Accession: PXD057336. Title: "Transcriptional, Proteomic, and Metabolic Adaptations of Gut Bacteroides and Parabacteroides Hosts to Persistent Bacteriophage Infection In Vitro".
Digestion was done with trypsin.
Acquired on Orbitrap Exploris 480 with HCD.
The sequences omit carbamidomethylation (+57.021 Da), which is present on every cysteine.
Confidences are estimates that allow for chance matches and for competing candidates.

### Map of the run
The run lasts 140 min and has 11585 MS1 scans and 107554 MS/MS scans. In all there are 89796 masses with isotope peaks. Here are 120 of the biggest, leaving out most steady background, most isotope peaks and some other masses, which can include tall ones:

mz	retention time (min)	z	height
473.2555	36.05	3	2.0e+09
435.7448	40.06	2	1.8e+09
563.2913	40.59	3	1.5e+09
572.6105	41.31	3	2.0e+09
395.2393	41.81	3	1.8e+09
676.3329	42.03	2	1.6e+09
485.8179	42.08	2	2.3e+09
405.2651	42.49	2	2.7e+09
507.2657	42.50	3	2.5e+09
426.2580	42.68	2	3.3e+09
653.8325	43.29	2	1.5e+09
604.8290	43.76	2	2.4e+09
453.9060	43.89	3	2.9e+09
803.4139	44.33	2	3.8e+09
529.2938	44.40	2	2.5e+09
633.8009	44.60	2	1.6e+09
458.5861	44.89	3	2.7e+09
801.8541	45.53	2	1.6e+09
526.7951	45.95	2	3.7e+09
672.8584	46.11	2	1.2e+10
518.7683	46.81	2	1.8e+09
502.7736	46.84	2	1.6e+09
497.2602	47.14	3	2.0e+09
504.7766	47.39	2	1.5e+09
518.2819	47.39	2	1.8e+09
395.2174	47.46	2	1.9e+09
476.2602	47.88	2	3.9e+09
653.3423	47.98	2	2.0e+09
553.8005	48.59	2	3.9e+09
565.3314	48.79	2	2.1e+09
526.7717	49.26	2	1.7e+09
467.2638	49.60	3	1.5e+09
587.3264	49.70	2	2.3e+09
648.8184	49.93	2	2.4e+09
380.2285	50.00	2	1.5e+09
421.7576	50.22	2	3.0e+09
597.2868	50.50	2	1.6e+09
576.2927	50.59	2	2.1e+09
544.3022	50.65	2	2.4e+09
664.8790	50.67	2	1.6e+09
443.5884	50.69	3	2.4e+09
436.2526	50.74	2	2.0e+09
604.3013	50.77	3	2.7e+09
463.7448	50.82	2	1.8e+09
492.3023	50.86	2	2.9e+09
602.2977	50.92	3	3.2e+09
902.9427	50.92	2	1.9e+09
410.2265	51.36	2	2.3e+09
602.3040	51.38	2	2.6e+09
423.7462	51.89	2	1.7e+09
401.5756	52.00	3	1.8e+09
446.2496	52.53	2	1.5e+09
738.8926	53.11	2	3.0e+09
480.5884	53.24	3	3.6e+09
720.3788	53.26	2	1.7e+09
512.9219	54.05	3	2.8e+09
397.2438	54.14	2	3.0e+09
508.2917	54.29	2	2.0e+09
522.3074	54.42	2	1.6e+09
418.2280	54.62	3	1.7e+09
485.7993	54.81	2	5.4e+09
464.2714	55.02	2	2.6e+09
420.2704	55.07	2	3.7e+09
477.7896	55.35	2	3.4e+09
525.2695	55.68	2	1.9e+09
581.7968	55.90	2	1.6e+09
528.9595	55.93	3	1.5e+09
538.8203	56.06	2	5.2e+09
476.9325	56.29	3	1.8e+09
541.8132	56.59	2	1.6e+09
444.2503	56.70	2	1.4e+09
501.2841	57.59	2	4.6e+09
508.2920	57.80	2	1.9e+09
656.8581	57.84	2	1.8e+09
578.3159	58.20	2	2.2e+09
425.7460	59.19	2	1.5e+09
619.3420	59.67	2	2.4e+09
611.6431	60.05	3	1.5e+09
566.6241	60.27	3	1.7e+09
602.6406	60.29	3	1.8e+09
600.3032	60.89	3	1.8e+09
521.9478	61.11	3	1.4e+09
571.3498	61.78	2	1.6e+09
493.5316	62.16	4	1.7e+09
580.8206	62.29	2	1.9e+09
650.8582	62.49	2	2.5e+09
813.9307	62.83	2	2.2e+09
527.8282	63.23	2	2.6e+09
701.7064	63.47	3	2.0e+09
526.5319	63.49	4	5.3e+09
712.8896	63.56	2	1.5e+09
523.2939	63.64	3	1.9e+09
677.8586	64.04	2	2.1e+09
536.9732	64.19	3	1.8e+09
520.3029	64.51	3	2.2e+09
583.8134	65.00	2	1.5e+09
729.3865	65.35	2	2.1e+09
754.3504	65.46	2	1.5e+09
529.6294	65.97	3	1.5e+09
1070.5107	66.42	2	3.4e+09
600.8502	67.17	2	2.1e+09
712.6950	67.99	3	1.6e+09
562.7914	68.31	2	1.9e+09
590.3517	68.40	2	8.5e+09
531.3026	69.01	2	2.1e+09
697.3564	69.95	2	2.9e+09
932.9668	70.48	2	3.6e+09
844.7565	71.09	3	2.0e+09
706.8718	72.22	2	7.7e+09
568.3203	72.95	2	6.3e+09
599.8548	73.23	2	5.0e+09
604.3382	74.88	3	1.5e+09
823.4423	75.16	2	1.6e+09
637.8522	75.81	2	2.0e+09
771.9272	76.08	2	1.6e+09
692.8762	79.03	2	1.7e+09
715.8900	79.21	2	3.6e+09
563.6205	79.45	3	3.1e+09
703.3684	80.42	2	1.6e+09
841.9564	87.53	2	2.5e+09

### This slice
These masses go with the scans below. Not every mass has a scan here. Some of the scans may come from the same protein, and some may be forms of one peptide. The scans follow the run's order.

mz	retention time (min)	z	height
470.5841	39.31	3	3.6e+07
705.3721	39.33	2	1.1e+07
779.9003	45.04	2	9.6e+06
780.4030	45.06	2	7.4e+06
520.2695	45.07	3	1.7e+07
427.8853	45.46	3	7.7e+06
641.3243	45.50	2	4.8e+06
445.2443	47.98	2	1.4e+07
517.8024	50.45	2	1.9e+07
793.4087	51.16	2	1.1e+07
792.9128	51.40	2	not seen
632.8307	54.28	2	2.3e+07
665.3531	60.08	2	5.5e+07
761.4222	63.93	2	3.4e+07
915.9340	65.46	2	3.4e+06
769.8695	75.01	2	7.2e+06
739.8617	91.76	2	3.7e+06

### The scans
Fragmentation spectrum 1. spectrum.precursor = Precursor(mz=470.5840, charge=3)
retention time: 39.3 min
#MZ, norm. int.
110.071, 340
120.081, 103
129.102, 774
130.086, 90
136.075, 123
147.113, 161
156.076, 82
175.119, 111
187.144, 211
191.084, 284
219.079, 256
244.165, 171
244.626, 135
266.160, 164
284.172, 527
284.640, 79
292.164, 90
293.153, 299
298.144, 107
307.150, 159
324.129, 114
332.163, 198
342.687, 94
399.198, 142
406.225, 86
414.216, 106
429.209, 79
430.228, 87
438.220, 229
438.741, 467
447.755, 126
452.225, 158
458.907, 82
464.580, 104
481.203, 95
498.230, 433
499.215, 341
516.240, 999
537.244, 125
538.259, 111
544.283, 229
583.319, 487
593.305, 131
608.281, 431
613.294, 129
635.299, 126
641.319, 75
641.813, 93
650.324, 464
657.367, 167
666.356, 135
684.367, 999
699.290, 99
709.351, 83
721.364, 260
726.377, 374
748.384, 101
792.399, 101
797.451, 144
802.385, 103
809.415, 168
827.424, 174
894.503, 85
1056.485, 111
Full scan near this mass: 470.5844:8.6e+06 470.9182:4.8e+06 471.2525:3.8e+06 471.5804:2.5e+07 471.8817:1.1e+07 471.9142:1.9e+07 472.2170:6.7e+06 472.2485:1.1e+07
First choice: KADNSPLTIADHK, 0.99
Protein: 3'(2'),5'-bisphosphate nucleotidase CysQ (cysQ, A0AAQ0RTL5, Bacteroides intestinalis)
Explained peaks:
| m/z | ion |
|---|---|
| 110.071 | imm H |
| 129.102 | y1-H2O |
| 130.086 | y1-NH3 |
| 147.113 | y1 |
| 266.160 | y2-H2O |
| 284.172 | y2 |
| 292.164 | y5++ |
| 307.150 | b6++ |
| 324.129 | int(ADH) |
| 342.687 | y6++ |
| 399.198 | y3 |
| 414.216 | b8++ |
| 429.209 | b4 |
| 447.755 | y8++ |
| 452.225 | y4-H2O |
| 464.580 | precursor-H2O+++ |
| 498.230 | b5-H2O |
| 499.215 | b5-NH3 |
| 516.240 | b5 |
| 583.319 | y5 |
| 613.294 | b6 |
| 641.319 | y12++ |
| 666.356 | y6-H2O |
| 684.367 | y6 |
| 709.351 | b7-NH3 |
| 726.377 | b7 |
| 797.451 | y7 |
| 809.415 | b8-H2O |
| 827.424 | b8 |
| 894.503 | y8 |
Probably mixed in: M[Oxidation]AIANTM[Oxidation]R [z=2] - y1 175.119, b2 219.079, b3 332.163, y4 537.244, y5 608.281, y6 721.364, y7 792.399

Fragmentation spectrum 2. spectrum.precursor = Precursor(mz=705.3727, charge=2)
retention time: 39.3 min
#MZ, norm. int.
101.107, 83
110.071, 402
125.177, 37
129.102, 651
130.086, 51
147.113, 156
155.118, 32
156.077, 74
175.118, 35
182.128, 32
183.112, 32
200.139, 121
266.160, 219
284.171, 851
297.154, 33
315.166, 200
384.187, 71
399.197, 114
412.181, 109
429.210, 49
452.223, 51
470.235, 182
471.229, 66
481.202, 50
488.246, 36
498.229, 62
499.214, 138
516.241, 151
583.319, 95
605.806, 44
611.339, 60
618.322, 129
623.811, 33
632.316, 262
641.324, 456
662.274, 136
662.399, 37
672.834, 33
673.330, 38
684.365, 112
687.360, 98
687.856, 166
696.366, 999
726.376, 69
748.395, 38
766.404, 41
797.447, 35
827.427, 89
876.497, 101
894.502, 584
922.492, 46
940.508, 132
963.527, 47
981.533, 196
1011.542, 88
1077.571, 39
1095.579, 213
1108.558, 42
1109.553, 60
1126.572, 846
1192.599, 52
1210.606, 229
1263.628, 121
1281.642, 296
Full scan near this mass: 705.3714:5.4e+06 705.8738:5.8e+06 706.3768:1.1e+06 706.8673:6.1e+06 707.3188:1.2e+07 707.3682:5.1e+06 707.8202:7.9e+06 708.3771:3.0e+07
Same neutral mass as scan 1, in a different charge state and at about the same time. The peaks in common include scan 1's y1, y2, y3, y5, y6, y7, y8 and y12++.
First choice: KADNSPLTIADHK, 0.99
Protein: 3'(2'),5'-bisphosphate nucleotidase CysQ (cysQ, A0AAQ0RTL5, Bacteroides intestinalis)
Explained peaks:
| m/z | ion |
|---|---|
| 101.107 | a1 |
| 110.071 | imm H |
| 129.102 | y1-H2O |
| 130.086 | y1-NH3 |
| 147.113 | y1 |
| 182.128 | b2-H2O |
| 183.112 | b2-NH3 |
| 200.139 | b2 |
| 266.160 | y2-H2O |
| 284.171 | y2 |
| 297.154 | b3-H2O |
| 315.166 | b3 |
| 399.197 | y3 |
| 412.181 | b4-NH3 |
| 429.210 | b4 |
| 452.223 | y4-H2O |
| 470.235 | y4 |
| 488.246 | a5 |
| 498.229 | b5-H2O |
| 499.214 | b5-NH3 |
| 516.241 | b5 |
| 583.319 | y5 |
| 605.806 | y11++ |
| 611.339 | int(PLTIAD) |
| 623.811 | b12-NH3++ |
| 632.316 | b12++ |
| 641.324 | y12++ |
| 684.365 | y6 |
| 696.366 | precursor-H2O++ |
| 726.376 | b7 |
| 797.447 | y7 |
| 827.427 | b8 |
| 876.497 | y8-H2O |
| 894.502 | y8 |
| 922.492 | b9-H2O |
| 940.508 | b9 |
| 963.527 | y9-H2O |
| 981.533 | y9 |
| 1011.542 | b10 |
| 1077.571 | y10-H2O |
| 1095.579 | y10 |
| 1108.558 | b11-H2O |
| 1109.553 | b11-NH3 |
| 1126.572 | b11 |
| 1192.599 | y11-H2O |
| 1210.606 | y11 |
| 1263.628 | b12 |
| 1281.642 | y12 |

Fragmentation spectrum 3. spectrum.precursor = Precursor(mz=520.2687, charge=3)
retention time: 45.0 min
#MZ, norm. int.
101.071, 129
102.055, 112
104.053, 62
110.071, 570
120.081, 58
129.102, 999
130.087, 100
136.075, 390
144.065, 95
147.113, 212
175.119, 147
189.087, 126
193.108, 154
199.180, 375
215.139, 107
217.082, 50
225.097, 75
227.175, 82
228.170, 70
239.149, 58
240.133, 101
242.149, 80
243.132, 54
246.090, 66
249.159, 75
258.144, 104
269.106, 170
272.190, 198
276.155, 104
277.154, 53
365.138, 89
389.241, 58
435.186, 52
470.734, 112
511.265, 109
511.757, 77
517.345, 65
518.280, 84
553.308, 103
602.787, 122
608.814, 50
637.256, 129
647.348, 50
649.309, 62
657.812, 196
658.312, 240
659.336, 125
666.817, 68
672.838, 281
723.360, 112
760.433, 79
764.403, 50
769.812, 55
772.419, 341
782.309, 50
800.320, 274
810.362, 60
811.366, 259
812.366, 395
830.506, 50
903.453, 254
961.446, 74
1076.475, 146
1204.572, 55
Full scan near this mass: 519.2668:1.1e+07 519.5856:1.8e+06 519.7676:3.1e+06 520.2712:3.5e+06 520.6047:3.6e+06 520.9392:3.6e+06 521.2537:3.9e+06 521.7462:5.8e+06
First choice: LLQKDGGDDVEIEK, 0.99
Protein: ATP-dependent Clp protease ATP-binding subunit ClpX (clpX, A0A414L2L5, Bacteroides intestinalis)
Explained peaks:
| m/z | ion |
|---|---|
| 101.071 | imm Q |
| 102.055 | imm E |
| 129.102 | y1-H2O |
| 130.087 | y1-NH3 |
| 147.113 | y1 |
| 199.180 | a2 |
| 227.175 | b2 |
| 258.144 | y2-H2O |
| 276.155 | y2 |
| 389.241 | y3 |
| 518.280 | y4 |
| 602.787 | y11++ |
| 657.812 | y12-H2O++ |
| 658.312 | y12-H2O++ isotope |
| 666.817 | y12++ |
| 723.360 | y13++ |
| 961.446 | y9 |
| 1076.475 | y10 |
| 1204.572 | y11 |

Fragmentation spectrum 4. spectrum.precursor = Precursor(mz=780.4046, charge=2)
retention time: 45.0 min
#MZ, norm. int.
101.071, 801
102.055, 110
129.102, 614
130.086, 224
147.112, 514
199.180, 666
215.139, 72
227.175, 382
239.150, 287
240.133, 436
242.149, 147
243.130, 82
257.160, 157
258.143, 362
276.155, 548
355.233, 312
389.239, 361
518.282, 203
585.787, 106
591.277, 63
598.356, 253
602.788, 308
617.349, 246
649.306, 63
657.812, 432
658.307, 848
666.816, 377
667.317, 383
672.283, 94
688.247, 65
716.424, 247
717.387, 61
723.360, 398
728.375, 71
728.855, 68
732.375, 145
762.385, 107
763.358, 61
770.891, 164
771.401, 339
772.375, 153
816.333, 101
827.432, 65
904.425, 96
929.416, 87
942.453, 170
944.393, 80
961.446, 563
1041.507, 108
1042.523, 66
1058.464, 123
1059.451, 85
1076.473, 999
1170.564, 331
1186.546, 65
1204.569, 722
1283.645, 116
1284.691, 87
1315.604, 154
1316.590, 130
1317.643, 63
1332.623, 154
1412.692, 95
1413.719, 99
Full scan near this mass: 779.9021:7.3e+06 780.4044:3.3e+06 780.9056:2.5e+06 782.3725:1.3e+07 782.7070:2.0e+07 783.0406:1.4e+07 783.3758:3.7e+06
First choice: LLQKDGGDDVEIEK as its M+1 isotope, 0.99
Protein: ATP-dependent Clp protease ATP-binding subunit ClpX (clpX, A0A414L2L5, Bacteroides intestinalis)
Explained peaks:
| m/z | ion |
|---|---|
| 101.071 | imm Q |
| 102.055 | imm E |
| 129.102 | y1-H2O |
| 130.086 | y1-NH3 |
| 147.112 | y1 |
| 199.180 | a2 |
| 227.175 | b2 |
| 242.149 | int(LQ) |
| 257.160 | int(QK) |
| 258.143 | y2-H2O |
| 276.155 | y2 |
| 355.233 | b3 |
| 389.239 | y3 |
| 518.282 | y4 |
| 585.787 | b11++ |
| 598.356 | b5 |
| 602.788 | y11++ |
| 617.349 | y5 |
| 657.812 | y12-H2O++ |
| 658.307 | y12-NH3++ |
| 666.816 | y12++ |
| 667.317 | y12++ isotope |
| 723.360 | y13++ |
| 732.375 | y6 |
| 770.891 | precursor-H2O++ |
| 827.432 | b8 |
| 904.425 | y8 |
| 942.453 | b9 |
| 961.446 | y9 |
| 1058.464 | y10-H2O |
| 1059.451 | y10-NH3 |
| 1076.473 | y10 |
| 1170.564 | b11 |
| 1186.546 | y11-H2O |
| 1204.569 | y11 |
| 1283.645 | b12 |
| 1315.604 | y12-NH3 |
| 1332.623 | y12 |
| 1412.692 | b13 |

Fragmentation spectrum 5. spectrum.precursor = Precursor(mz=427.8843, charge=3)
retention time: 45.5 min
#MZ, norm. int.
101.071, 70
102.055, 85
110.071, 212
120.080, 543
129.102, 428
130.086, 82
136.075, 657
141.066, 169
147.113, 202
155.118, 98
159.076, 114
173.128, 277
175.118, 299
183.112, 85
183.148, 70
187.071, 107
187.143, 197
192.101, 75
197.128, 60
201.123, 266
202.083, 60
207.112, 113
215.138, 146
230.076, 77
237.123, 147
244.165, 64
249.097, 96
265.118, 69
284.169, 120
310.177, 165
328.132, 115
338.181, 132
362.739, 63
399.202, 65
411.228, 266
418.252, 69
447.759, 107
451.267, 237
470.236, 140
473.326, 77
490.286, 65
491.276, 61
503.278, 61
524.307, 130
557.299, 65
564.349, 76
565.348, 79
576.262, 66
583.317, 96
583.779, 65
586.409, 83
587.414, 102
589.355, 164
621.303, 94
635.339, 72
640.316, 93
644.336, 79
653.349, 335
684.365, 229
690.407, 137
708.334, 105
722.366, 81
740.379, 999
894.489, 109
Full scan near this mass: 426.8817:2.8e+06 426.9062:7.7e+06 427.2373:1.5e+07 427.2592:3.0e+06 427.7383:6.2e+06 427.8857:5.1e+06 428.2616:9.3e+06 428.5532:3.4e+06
Against scan 1, this peptide measures about 128.10 Da lighter. Shared peaks include scan 1's y1, y2, y3, y5, y6, y8 and y8++.
First choice: ADNSPLTIADHK, 0.99
Protein: 3'(2'),5'-bisphosphate nucleotidase CysQ (cysQ, A0AAQ0RTL5, Bacteroides intestinalis)
Explained peaks:
| m/z | ion |
|---|---|
| 110.071 | imm H |
| 129.102 | y1-H2O |
| 130.086 | y1-NH3 |
| 147.113 | y1 |
| 159.076 | a2 |
| 187.071 | b2 |
| 284.169 | y2 |
| 399.202 | y3 |
| 447.759 | y8++ |
| 470.236 | y4 |
| 491.276 | y9++ |
| 583.317 | y5 |
| 684.365 | y6 |
| 894.489 | y8 |

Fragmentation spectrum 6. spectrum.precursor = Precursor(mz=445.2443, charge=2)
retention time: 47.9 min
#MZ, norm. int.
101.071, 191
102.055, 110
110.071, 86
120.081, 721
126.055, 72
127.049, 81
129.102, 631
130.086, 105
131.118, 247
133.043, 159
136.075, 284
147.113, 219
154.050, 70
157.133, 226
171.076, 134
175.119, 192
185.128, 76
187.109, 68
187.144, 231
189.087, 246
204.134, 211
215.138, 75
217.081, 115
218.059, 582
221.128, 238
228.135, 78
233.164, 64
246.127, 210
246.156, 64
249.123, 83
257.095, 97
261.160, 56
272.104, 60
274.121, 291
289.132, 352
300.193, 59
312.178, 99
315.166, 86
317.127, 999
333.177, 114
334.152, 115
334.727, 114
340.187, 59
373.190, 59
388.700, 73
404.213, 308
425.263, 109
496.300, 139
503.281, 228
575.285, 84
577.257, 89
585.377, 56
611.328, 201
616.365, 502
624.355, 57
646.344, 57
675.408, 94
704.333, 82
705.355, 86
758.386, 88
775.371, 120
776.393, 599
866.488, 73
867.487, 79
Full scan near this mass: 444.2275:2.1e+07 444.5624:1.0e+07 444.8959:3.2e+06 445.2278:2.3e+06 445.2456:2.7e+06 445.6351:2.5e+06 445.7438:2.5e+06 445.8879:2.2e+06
First choice: ICLVAEGK, 0.99
Protein: 3'(2'),5'-bisphosphate nucleotidase CysQ (cysQ, A0AAQ0RTL5, Bacteroides intestinalis)
Explained peaks:
| m/z | ion |
|---|---|
| 102.055 | imm E |
| 129.102 | y1-H2O |
| 130.086 | y1-NH3 |
| 133.043 | imm C(cam) |
| 147.113 | y1 |
| 187.109 | y2-NH3 |
| 204.134 | y2 |
| 246.127 | a2 |
| 274.121 | b2 |
| 315.166 | y3-H2O |
| 333.177 | y3 |
| 373.190 | int(CLV) |
| 388.700 | y7++ |
| 404.213 | y4 |
| 503.281 | y5 |
| 616.365 | y6 |
| 758.386 | y7-H2O |
| 776.393 | y7 |
Probably mixed in: M[Oxidation]KAEVFDALHR [z=3] - y1 175.119, y2 312.178, y3 425.263, y4 496.300, b5 575.285, y5 611.328

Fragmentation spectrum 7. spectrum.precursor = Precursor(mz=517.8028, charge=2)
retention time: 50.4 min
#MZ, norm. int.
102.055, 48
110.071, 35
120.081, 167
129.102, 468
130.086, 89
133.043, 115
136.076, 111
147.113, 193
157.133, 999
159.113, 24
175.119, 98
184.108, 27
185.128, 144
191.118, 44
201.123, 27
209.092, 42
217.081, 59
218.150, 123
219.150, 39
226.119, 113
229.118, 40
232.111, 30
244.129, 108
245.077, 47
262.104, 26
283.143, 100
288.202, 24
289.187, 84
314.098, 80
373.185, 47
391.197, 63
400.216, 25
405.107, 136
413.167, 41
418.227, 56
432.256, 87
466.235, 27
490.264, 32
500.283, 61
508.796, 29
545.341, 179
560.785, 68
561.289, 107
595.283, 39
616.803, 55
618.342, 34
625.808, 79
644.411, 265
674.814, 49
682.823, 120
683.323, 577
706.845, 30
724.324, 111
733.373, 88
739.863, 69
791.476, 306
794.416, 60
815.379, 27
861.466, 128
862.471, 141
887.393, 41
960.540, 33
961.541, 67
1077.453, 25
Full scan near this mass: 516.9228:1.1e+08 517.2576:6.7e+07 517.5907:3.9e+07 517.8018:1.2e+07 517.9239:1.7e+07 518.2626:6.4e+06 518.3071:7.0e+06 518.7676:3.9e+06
First choice: DKFVIVASR, 0.85; or KDFVEKIR, 0.10
The evidence is split between these peptides.
Protein: 3'(2'),5'-bisphosphate nucleotidase CysQ (cysQ, A0AAQ0RTL5, Bacteroides intestinalis)
Explained peaks (best match):
| m/z | ion |
|---|---|
| 120.081 | imm F |
| 175.119 | y1 |
| 226.119 | b2-H2O |
| 244.129 | b2 |
| 373.185 | b3-H2O |
| 391.197 | b3 |
| 432.256 | y4 |
| 490.264 | b4 |
| 508.796 | precursor-H2O++ |
| 545.341 | y5 |
| 644.411 | y6 |
| 791.476 | y7 |
Probably mixed in: AIDECVKDTVEAAK [z=3] - y1 147.113, b2 185.128, y2 218.150, y3 289.187, y4 418.227, y6 618.342, y7 733.373, y8 861.466, y9 960.540

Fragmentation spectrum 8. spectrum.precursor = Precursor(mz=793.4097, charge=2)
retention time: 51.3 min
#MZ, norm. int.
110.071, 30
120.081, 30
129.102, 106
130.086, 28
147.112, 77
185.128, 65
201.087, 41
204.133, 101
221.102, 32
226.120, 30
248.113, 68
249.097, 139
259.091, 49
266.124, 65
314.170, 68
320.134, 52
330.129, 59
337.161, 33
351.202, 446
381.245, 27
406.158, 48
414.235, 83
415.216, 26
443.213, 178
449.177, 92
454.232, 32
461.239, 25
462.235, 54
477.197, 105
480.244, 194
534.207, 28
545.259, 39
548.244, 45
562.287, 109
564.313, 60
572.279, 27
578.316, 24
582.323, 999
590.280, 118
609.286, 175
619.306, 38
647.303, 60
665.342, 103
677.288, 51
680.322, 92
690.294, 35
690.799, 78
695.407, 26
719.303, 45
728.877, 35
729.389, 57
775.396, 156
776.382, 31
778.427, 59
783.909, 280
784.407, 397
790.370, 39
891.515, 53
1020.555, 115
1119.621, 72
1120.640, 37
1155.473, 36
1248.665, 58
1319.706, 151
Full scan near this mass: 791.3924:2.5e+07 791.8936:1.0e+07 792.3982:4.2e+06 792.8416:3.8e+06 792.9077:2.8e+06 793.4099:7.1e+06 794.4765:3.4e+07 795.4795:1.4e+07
First choice: QHAEVELISSGSSIK as its M+1 isotope, 0.90
Protein: 3'(2'),5'-bisphosphate nucleotidase CysQ (cysQ, A0AAQ0RTL5, Bacteroides intestinalis)
Explained peaks:
| m/z | ion |
|---|---|
| 110.071 | imm H |
| 129.102 | y1-H2O |
| 130.086 | y1-NH3 |
| 147.112 | y1 |
| 248.113 | b2-H2O |
| 249.097 | b2-NH3 |
| 266.124 | b2 |
| 320.134 | b3-NH3 |
| 337.161 | b3 |
| 449.177 | b4-NH3 |
| 548.244 | b5-NH3 |
| 578.316 | y6 |
| 665.342 | y7 |
| 677.288 | b6-NH3 |
| 728.877 | y14++ |
| 778.427 | y8 |
| 783.909 | precursor-H2O++ |
| 784.407 | precursor-NH3++ |
| 790.370 | b7-NH3 |
| 891.515 | y9 |
| 1020.555 | y10 |
| 1119.621 | y11 |
| 1248.665 | y12 |
| 1319.706 | y13 |

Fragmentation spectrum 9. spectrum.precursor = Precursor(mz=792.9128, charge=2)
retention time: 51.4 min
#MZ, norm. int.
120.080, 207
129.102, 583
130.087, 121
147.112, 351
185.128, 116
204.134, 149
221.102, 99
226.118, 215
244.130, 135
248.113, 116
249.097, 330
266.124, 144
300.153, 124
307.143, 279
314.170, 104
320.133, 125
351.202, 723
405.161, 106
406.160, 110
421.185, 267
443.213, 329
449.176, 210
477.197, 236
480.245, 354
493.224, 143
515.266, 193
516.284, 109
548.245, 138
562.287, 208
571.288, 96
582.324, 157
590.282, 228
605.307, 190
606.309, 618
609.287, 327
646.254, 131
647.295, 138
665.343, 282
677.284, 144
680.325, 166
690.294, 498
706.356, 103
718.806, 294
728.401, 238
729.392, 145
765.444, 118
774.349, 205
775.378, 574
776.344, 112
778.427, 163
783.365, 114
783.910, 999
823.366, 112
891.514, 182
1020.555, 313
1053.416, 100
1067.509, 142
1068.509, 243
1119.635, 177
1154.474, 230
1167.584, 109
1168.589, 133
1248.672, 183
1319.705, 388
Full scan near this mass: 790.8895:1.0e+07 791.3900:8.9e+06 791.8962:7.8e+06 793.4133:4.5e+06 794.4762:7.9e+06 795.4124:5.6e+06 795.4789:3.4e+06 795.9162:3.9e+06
First choice: QHAEVELISSGSSIK, 0.99
Protein: 3'(2'),5'-bisphosphate nucleotidase CysQ (cysQ, A0AAQ0RTL5, Bacteroides intestinalis)
Explained peaks:
| m/z | ion |
|---|---|
| 129.102 | y1-H2O |
| 130.087 | y1-NH3 |
| 147.112 | y1 |
| 248.113 | b2-H2O |
| 249.097 | b2-NH3 |
| 266.124 | b2 |
| 300.153 | int(AEV) |
| 320.133 | b3-NH3 |
| 449.176 | b4-NH3 |
| 548.245 | b5-NH3 |
| 665.343 | y7 |
| 677.284 | b6-NH3 |
| 778.427 | y8 |
| 783.910 | precursor-H2O++ |
| 891.514 | y9 |
| 1020.555 | y10 |
| 1119.635 | y11 |
| 1248.672 | y12 |
| 1319.705 | y13 |

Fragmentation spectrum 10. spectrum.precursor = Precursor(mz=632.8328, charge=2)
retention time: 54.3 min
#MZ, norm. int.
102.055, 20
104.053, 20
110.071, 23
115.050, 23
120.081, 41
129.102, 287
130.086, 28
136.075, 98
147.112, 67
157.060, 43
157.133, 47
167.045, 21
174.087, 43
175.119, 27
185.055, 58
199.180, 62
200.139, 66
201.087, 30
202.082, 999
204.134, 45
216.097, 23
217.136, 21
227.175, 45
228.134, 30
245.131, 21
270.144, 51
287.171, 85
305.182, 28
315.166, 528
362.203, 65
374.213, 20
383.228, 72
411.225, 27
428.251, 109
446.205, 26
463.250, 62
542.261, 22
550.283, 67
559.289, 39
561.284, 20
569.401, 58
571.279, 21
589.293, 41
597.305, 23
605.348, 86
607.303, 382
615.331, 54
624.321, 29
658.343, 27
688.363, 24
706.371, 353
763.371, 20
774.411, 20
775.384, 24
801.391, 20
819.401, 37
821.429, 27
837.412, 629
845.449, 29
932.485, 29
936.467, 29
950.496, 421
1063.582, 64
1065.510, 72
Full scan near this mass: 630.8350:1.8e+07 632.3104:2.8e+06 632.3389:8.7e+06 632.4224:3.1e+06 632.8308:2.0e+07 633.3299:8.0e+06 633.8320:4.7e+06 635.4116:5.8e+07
First choice: SNIIMVGSTGTGK, 0.99
Protein: ATP-dependent Clp protease ATP-binding subunit ClpX (clpX, A0A414L2L5, Bacteroides intestinalis)
Explained peaks:
| m/z | ion |
|---|---|
| 104.053 | imm M |
| 129.102 | y1-H2O |
| 130.086 | y1-NH3 |
| 147.112 | y1 |
| 174.087 | a2 |
| 185.055 | b2-NH3 |
| 199.180 | int(II-CO) |
| 200.139 | int(NI-CO) |
| 202.082 | b2 |
| 204.134 | y2 |
| 216.097 | int(GTG) |
| 217.136 | int(IM-CO) |
| 227.175 | int(II) |
| 228.134 | int(NI) |
| 245.131 | int(IM) |
| 287.171 | a3 |
| 305.182 | y3 |
| 315.166 | b3 |
| 362.203 | y4 |
| 411.225 | b4-NH3 |
| 428.251 | b4 |
| 463.250 | y5 |
| 542.261 | b5-NH3 |
| 550.283 | y6 |
| 559.289 | b5 |
| 589.293 | y7-H2O |
| 607.303 | y7 |
| 624.321 | precursor-NH3++ |
| 688.363 | y8-H2O |
| 706.371 | y8 |
| 819.401 | y9-H2O |
| 837.412 | y9 |
| 932.485 | y10-H2O |
| 950.496 | y10 |
| 1063.582 | y11 |

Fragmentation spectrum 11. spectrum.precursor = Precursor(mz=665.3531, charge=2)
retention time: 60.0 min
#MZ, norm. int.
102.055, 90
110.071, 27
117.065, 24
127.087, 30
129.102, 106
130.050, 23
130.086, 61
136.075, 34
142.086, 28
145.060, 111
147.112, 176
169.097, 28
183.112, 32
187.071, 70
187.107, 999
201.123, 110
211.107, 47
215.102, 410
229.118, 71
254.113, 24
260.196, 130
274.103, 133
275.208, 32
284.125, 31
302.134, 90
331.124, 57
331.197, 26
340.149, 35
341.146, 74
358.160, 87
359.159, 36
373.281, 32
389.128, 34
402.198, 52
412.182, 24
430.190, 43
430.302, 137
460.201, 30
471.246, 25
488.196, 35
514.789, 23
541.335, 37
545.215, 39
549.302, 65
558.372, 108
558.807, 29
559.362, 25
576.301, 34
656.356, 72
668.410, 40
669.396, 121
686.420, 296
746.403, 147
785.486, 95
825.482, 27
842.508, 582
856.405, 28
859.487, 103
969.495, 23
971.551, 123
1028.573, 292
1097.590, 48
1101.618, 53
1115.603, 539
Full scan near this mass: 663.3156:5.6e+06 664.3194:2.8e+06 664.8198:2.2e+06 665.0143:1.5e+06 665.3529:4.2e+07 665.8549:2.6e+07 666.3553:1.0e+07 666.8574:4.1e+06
First choice: DVSGEGVQQGLLK, 0.99
Protein: ATP-dependent Clp protease ATP-binding subunit ClpX (clpX, A0A414L2L5, Bacteroides intestinalis)
Explained peaks:
| m/z | ion |
|---|---|
| 102.055 | imm E |
| 117.065 | int(SG-CO) |
| 129.102 | y1-H2O |
| 130.086 | y1-NH3 |
| 145.060 | int(SG) |
| 147.112 | y1 |
| 187.071 | int(GE) |
| 187.107 | a2 |
| 215.102 | b2 |
| 260.196 | y2 |
| 274.103 | int(SGE) |
| 284.125 | b3-H2O |
| 302.134 | b3 |
| 331.124 | int(SGEG) |
| 341.146 | b4-H2O |
| 359.159 | b4 |
| 373.281 | y3 |
| 430.302 | y4 |
| 460.201 | a5 |
| 488.196 | b5 |
| 514.789 | y10++ |
| 541.335 | y5-NH3 |
| 545.215 | b6 |
| 549.302 | y11-H2O++ |
| 669.396 | y6-NH3 |
| 686.420 | y6 |
| 785.486 | y7 |
| 825.482 | y8-NH3 |
| 842.508 | y8 |
| 971.551 | y9 |
| 1028.573 | y10 |
| 1097.590 | y11-H2O |
| 1115.603 | y11 |

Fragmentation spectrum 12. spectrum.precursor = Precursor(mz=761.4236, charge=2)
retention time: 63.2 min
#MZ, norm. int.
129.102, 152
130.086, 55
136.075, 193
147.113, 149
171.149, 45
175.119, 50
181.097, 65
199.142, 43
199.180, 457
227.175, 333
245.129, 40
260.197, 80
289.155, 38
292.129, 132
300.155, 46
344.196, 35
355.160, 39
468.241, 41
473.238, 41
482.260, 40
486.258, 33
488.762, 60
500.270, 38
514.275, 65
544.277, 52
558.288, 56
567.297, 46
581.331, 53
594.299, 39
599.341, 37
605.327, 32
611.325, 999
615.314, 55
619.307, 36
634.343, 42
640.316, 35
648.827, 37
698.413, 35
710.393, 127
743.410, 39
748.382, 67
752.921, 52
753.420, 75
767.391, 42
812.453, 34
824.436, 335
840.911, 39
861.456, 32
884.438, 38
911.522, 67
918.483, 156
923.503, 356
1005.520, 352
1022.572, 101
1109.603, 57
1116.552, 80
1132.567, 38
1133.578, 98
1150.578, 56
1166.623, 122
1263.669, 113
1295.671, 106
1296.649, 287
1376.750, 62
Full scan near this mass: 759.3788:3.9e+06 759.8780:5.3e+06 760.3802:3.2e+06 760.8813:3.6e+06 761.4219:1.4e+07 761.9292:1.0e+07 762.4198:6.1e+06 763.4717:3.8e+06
First choice: LLEGSVVNVPPQGGR, 0.99
Protein: ATP-dependent Clp protease ATP-binding subunit ClpX (clpX, A0A414L2L5, Bacteroides intestinalis)
Explained peaks:
| m/z | ion |
|---|---|
| 171.149 | int(VV-CO) |
| 175.119 | y1 |
| 199.142 | int(VV) |
| 199.180 | a2 |
| 227.175 | b2 |
| 300.155 | int(LEG) |
| 482.260 | b5-H2O |
| 500.270 | b5 |
| 514.275 | y5 |
| 581.331 | b6-H2O |
| 594.299 | y6-NH3 |
| 599.341 | b6 |
| 611.325 | y6 |
| 698.413 | b7 |
| 710.393 | y7 |
| 812.453 | b8 |
| 824.436 | y8 |
| 911.522 | b9 |
| 923.503 | y9 |
| 1022.572 | y10 |
| 1109.603 | y11 |
| 1166.623 | y12 |
| 1295.671 | y13 |
Probably mixed in: IIYQSGLNTSDALK [z=2] - y1 147.113, y2 260.197, b5 605.327, y6 634.343, y7 748.382, y9 918.483, y10 1005.520, y11 1133.578, y12 1296.649

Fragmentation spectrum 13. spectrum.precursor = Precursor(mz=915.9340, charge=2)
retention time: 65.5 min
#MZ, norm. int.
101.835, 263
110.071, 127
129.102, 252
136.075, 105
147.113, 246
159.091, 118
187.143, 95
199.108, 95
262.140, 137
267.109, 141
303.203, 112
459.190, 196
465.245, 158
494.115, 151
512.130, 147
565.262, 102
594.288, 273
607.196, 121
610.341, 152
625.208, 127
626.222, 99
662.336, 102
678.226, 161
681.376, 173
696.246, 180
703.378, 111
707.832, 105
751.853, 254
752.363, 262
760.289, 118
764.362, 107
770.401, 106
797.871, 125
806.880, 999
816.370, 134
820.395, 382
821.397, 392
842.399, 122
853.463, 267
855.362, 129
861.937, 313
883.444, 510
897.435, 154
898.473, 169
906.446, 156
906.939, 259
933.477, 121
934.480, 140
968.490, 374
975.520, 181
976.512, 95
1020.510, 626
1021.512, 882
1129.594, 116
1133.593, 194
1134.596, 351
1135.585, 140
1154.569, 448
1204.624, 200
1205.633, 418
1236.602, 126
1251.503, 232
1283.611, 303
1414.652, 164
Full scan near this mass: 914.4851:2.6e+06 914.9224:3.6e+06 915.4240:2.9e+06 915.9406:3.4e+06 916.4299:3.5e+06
First choice: FAPTMEWDTAAGHAVAR, 0.99
Protein: 3'(2'),5'-bisphosphate nucleotidase CysQ (cysQ, A0AAQ0RTL5, Bacteroides intestinalis)
Explained peaks:
| m/z | ion |
|---|---|
| 110.071 | imm H |
| 159.091 | imm W |
| 459.190 | int(PTME) |
| 610.341 | y6 |
| 681.376 | y7 |
| 707.832 | y13++ |
| 797.871 | y15-H2O++ |
| 806.880 | y15++ |
| 842.399 | y16++ |
| 853.463 | y9 |
| 968.490 | y10 |
| 1154.569 | y11 |
| 1283.611 | y12 |
| 1414.652 | y13 |

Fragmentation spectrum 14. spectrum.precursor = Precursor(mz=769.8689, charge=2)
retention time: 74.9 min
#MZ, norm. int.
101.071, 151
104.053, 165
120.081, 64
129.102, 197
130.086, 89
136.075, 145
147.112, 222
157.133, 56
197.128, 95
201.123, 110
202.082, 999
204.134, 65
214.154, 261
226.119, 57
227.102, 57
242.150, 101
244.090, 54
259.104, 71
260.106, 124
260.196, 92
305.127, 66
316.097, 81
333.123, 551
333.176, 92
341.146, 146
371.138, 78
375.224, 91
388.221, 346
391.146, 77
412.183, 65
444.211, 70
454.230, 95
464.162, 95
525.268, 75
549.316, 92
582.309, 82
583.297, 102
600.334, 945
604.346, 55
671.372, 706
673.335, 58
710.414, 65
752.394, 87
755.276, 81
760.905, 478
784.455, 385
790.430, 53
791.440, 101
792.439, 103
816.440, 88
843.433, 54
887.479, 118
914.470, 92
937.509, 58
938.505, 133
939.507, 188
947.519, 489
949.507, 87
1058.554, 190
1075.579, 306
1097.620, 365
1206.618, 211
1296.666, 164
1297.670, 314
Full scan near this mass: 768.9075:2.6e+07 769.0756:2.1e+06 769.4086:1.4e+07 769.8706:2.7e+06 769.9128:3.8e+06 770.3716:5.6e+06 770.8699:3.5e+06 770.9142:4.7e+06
First choice: SNMMQYIAPQDLK, 0.99
Protein: ATP-dependent Clp protease ATP-binding subunit ClpX (clpX, A0A414L2L5, Bacteroides intestinalis)
Explained peaks:
| m/z | ion |
|---|---|
| 101.071 | imm Q |
| 104.053 | imm M |
| 129.102 | y1-H2O |
| 130.086 | y1-NH3 |
| 136.075 | imm Y |
| 147.112 | y1 |
| 202.082 | b2 |
| 226.119 | int(PQ) |
| 244.090 | int(QD) |
| 260.106 | int(MQ) |
| 260.196 | y2 |
| 305.127 | a3 |
| 316.097 | b3-NH3 |
| 333.123 | b3 |
| 341.146 | int(PQD) |
| 375.224 | y3 |
| 391.146 | int(MMQ) |
| 412.183 | int(APQD) |
| 454.230 | int(PQDL) |
| 464.162 | b4 |
| 600.334 | y5 |
| 671.372 | y6 |
| 784.455 | y7 |
| 947.519 | y8 |
| 1058.554 | y9-NH3 |
| 1075.579 | y9 |
| 1206.618 | y10 |

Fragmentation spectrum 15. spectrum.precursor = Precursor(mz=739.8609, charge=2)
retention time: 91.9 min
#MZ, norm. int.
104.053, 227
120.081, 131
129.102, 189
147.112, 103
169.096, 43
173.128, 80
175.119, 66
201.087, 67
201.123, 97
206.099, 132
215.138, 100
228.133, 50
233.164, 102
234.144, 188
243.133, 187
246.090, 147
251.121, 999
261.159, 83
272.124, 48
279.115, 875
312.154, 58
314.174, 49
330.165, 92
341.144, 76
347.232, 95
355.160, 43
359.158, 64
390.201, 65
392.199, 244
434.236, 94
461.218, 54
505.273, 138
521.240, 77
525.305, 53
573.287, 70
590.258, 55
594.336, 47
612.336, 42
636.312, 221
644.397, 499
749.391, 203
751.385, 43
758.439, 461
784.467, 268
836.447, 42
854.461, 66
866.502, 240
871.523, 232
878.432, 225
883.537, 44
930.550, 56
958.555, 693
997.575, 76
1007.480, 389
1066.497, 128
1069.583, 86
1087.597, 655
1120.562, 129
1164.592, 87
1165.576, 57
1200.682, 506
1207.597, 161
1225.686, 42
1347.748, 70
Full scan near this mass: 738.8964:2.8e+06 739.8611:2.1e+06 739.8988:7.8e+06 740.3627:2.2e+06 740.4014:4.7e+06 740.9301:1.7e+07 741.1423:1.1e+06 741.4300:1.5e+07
First choice: GDVSLEELMASATR, 0.99
Protein: 3'(2'),5'-bisphosphate nucleotidase CysQ (cysQ, A0AAQ0RTL5, Bacteroides intestinalis)
Explained peaks:
| m/z | ion |
|---|---|
| 104.053 | imm M |
| 175.119 | y1 |
| 272.124 | b3 |
| 341.144 | b4-H2O |
| 359.158 | b4 |
| 434.236 | y4 |
| 505.273 | y5 |
| 636.312 | y6 |
| 749.391 | y7 |
| 878.432 | y8 |
| 1007.480 | y9 |
| 1120.562 | y10 |
| 1207.597 | y11 |
Probably mixed in: MFLESINPSLISK [z=2] - y1 147.112, y2 234.144, b2 279.115, b3 392.199, b4 521.240, y6 644.397, y7 758.439, y8 871.523, y9 958.555, y10 1087.597, y11 1200.682, y12 1347.748

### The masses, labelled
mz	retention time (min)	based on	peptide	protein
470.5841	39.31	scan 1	KADNSPLTIADHK	cysQ
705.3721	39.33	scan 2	KADNSPLTIADHK	cysQ
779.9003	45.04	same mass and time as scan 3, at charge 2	LLQKDGGDDVEIEK	clpX
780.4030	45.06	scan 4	LLQKDGGDDVEIEK as its M+1 isotope	clpX
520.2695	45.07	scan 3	LLQKDGGDDVEIEK	clpX
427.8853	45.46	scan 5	ADNSPLTIADHK	cysQ
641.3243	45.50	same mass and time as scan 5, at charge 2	ADNSPLTIADHK	cysQ
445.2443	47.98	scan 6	ICLVAEGK	cysQ
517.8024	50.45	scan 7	DKFVIVASR	cysQ
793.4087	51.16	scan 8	QHAEVELISSGSSIK as its M+1 isotope	cysQ
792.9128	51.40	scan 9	QHAEVELISSGSSIK	cysQ
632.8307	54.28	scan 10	SNIIMVGSTGTGK	clpX
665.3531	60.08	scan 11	DVSGEGVQQGLLK	clpX
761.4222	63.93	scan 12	LLEGSVVNVPPQGGR	clpX
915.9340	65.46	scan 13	FAPTMEWDTAAGHAVAR	cysQ
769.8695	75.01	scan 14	SNMMQYIAPQDLK	clpX
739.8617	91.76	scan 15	GDVSLEELMASATR	cysQ

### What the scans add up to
- Scans 1, 2, 5, 6, 7, 8, 9, 13 and 15: 7 peptides of 3'(2'),5'-bisphosphate nucleotidase CysQ (cysQ, A0AAQ0RTL5, Bacteroides intestinalis). These scans cover residues 36-48, 146-159, 167-175, 192-214 and 221-237 of its 273 residues.
- Scans 3, 4, 10, 11, 12 and 14: 5 peptides of ATP-dependent Clp protease ATP-binding subunit ClpX (clpX, A0A414L2L5, Bacteroides intestinalis). These scans cover residues 100-126, 202-229 and 282-294 of its 415 residues.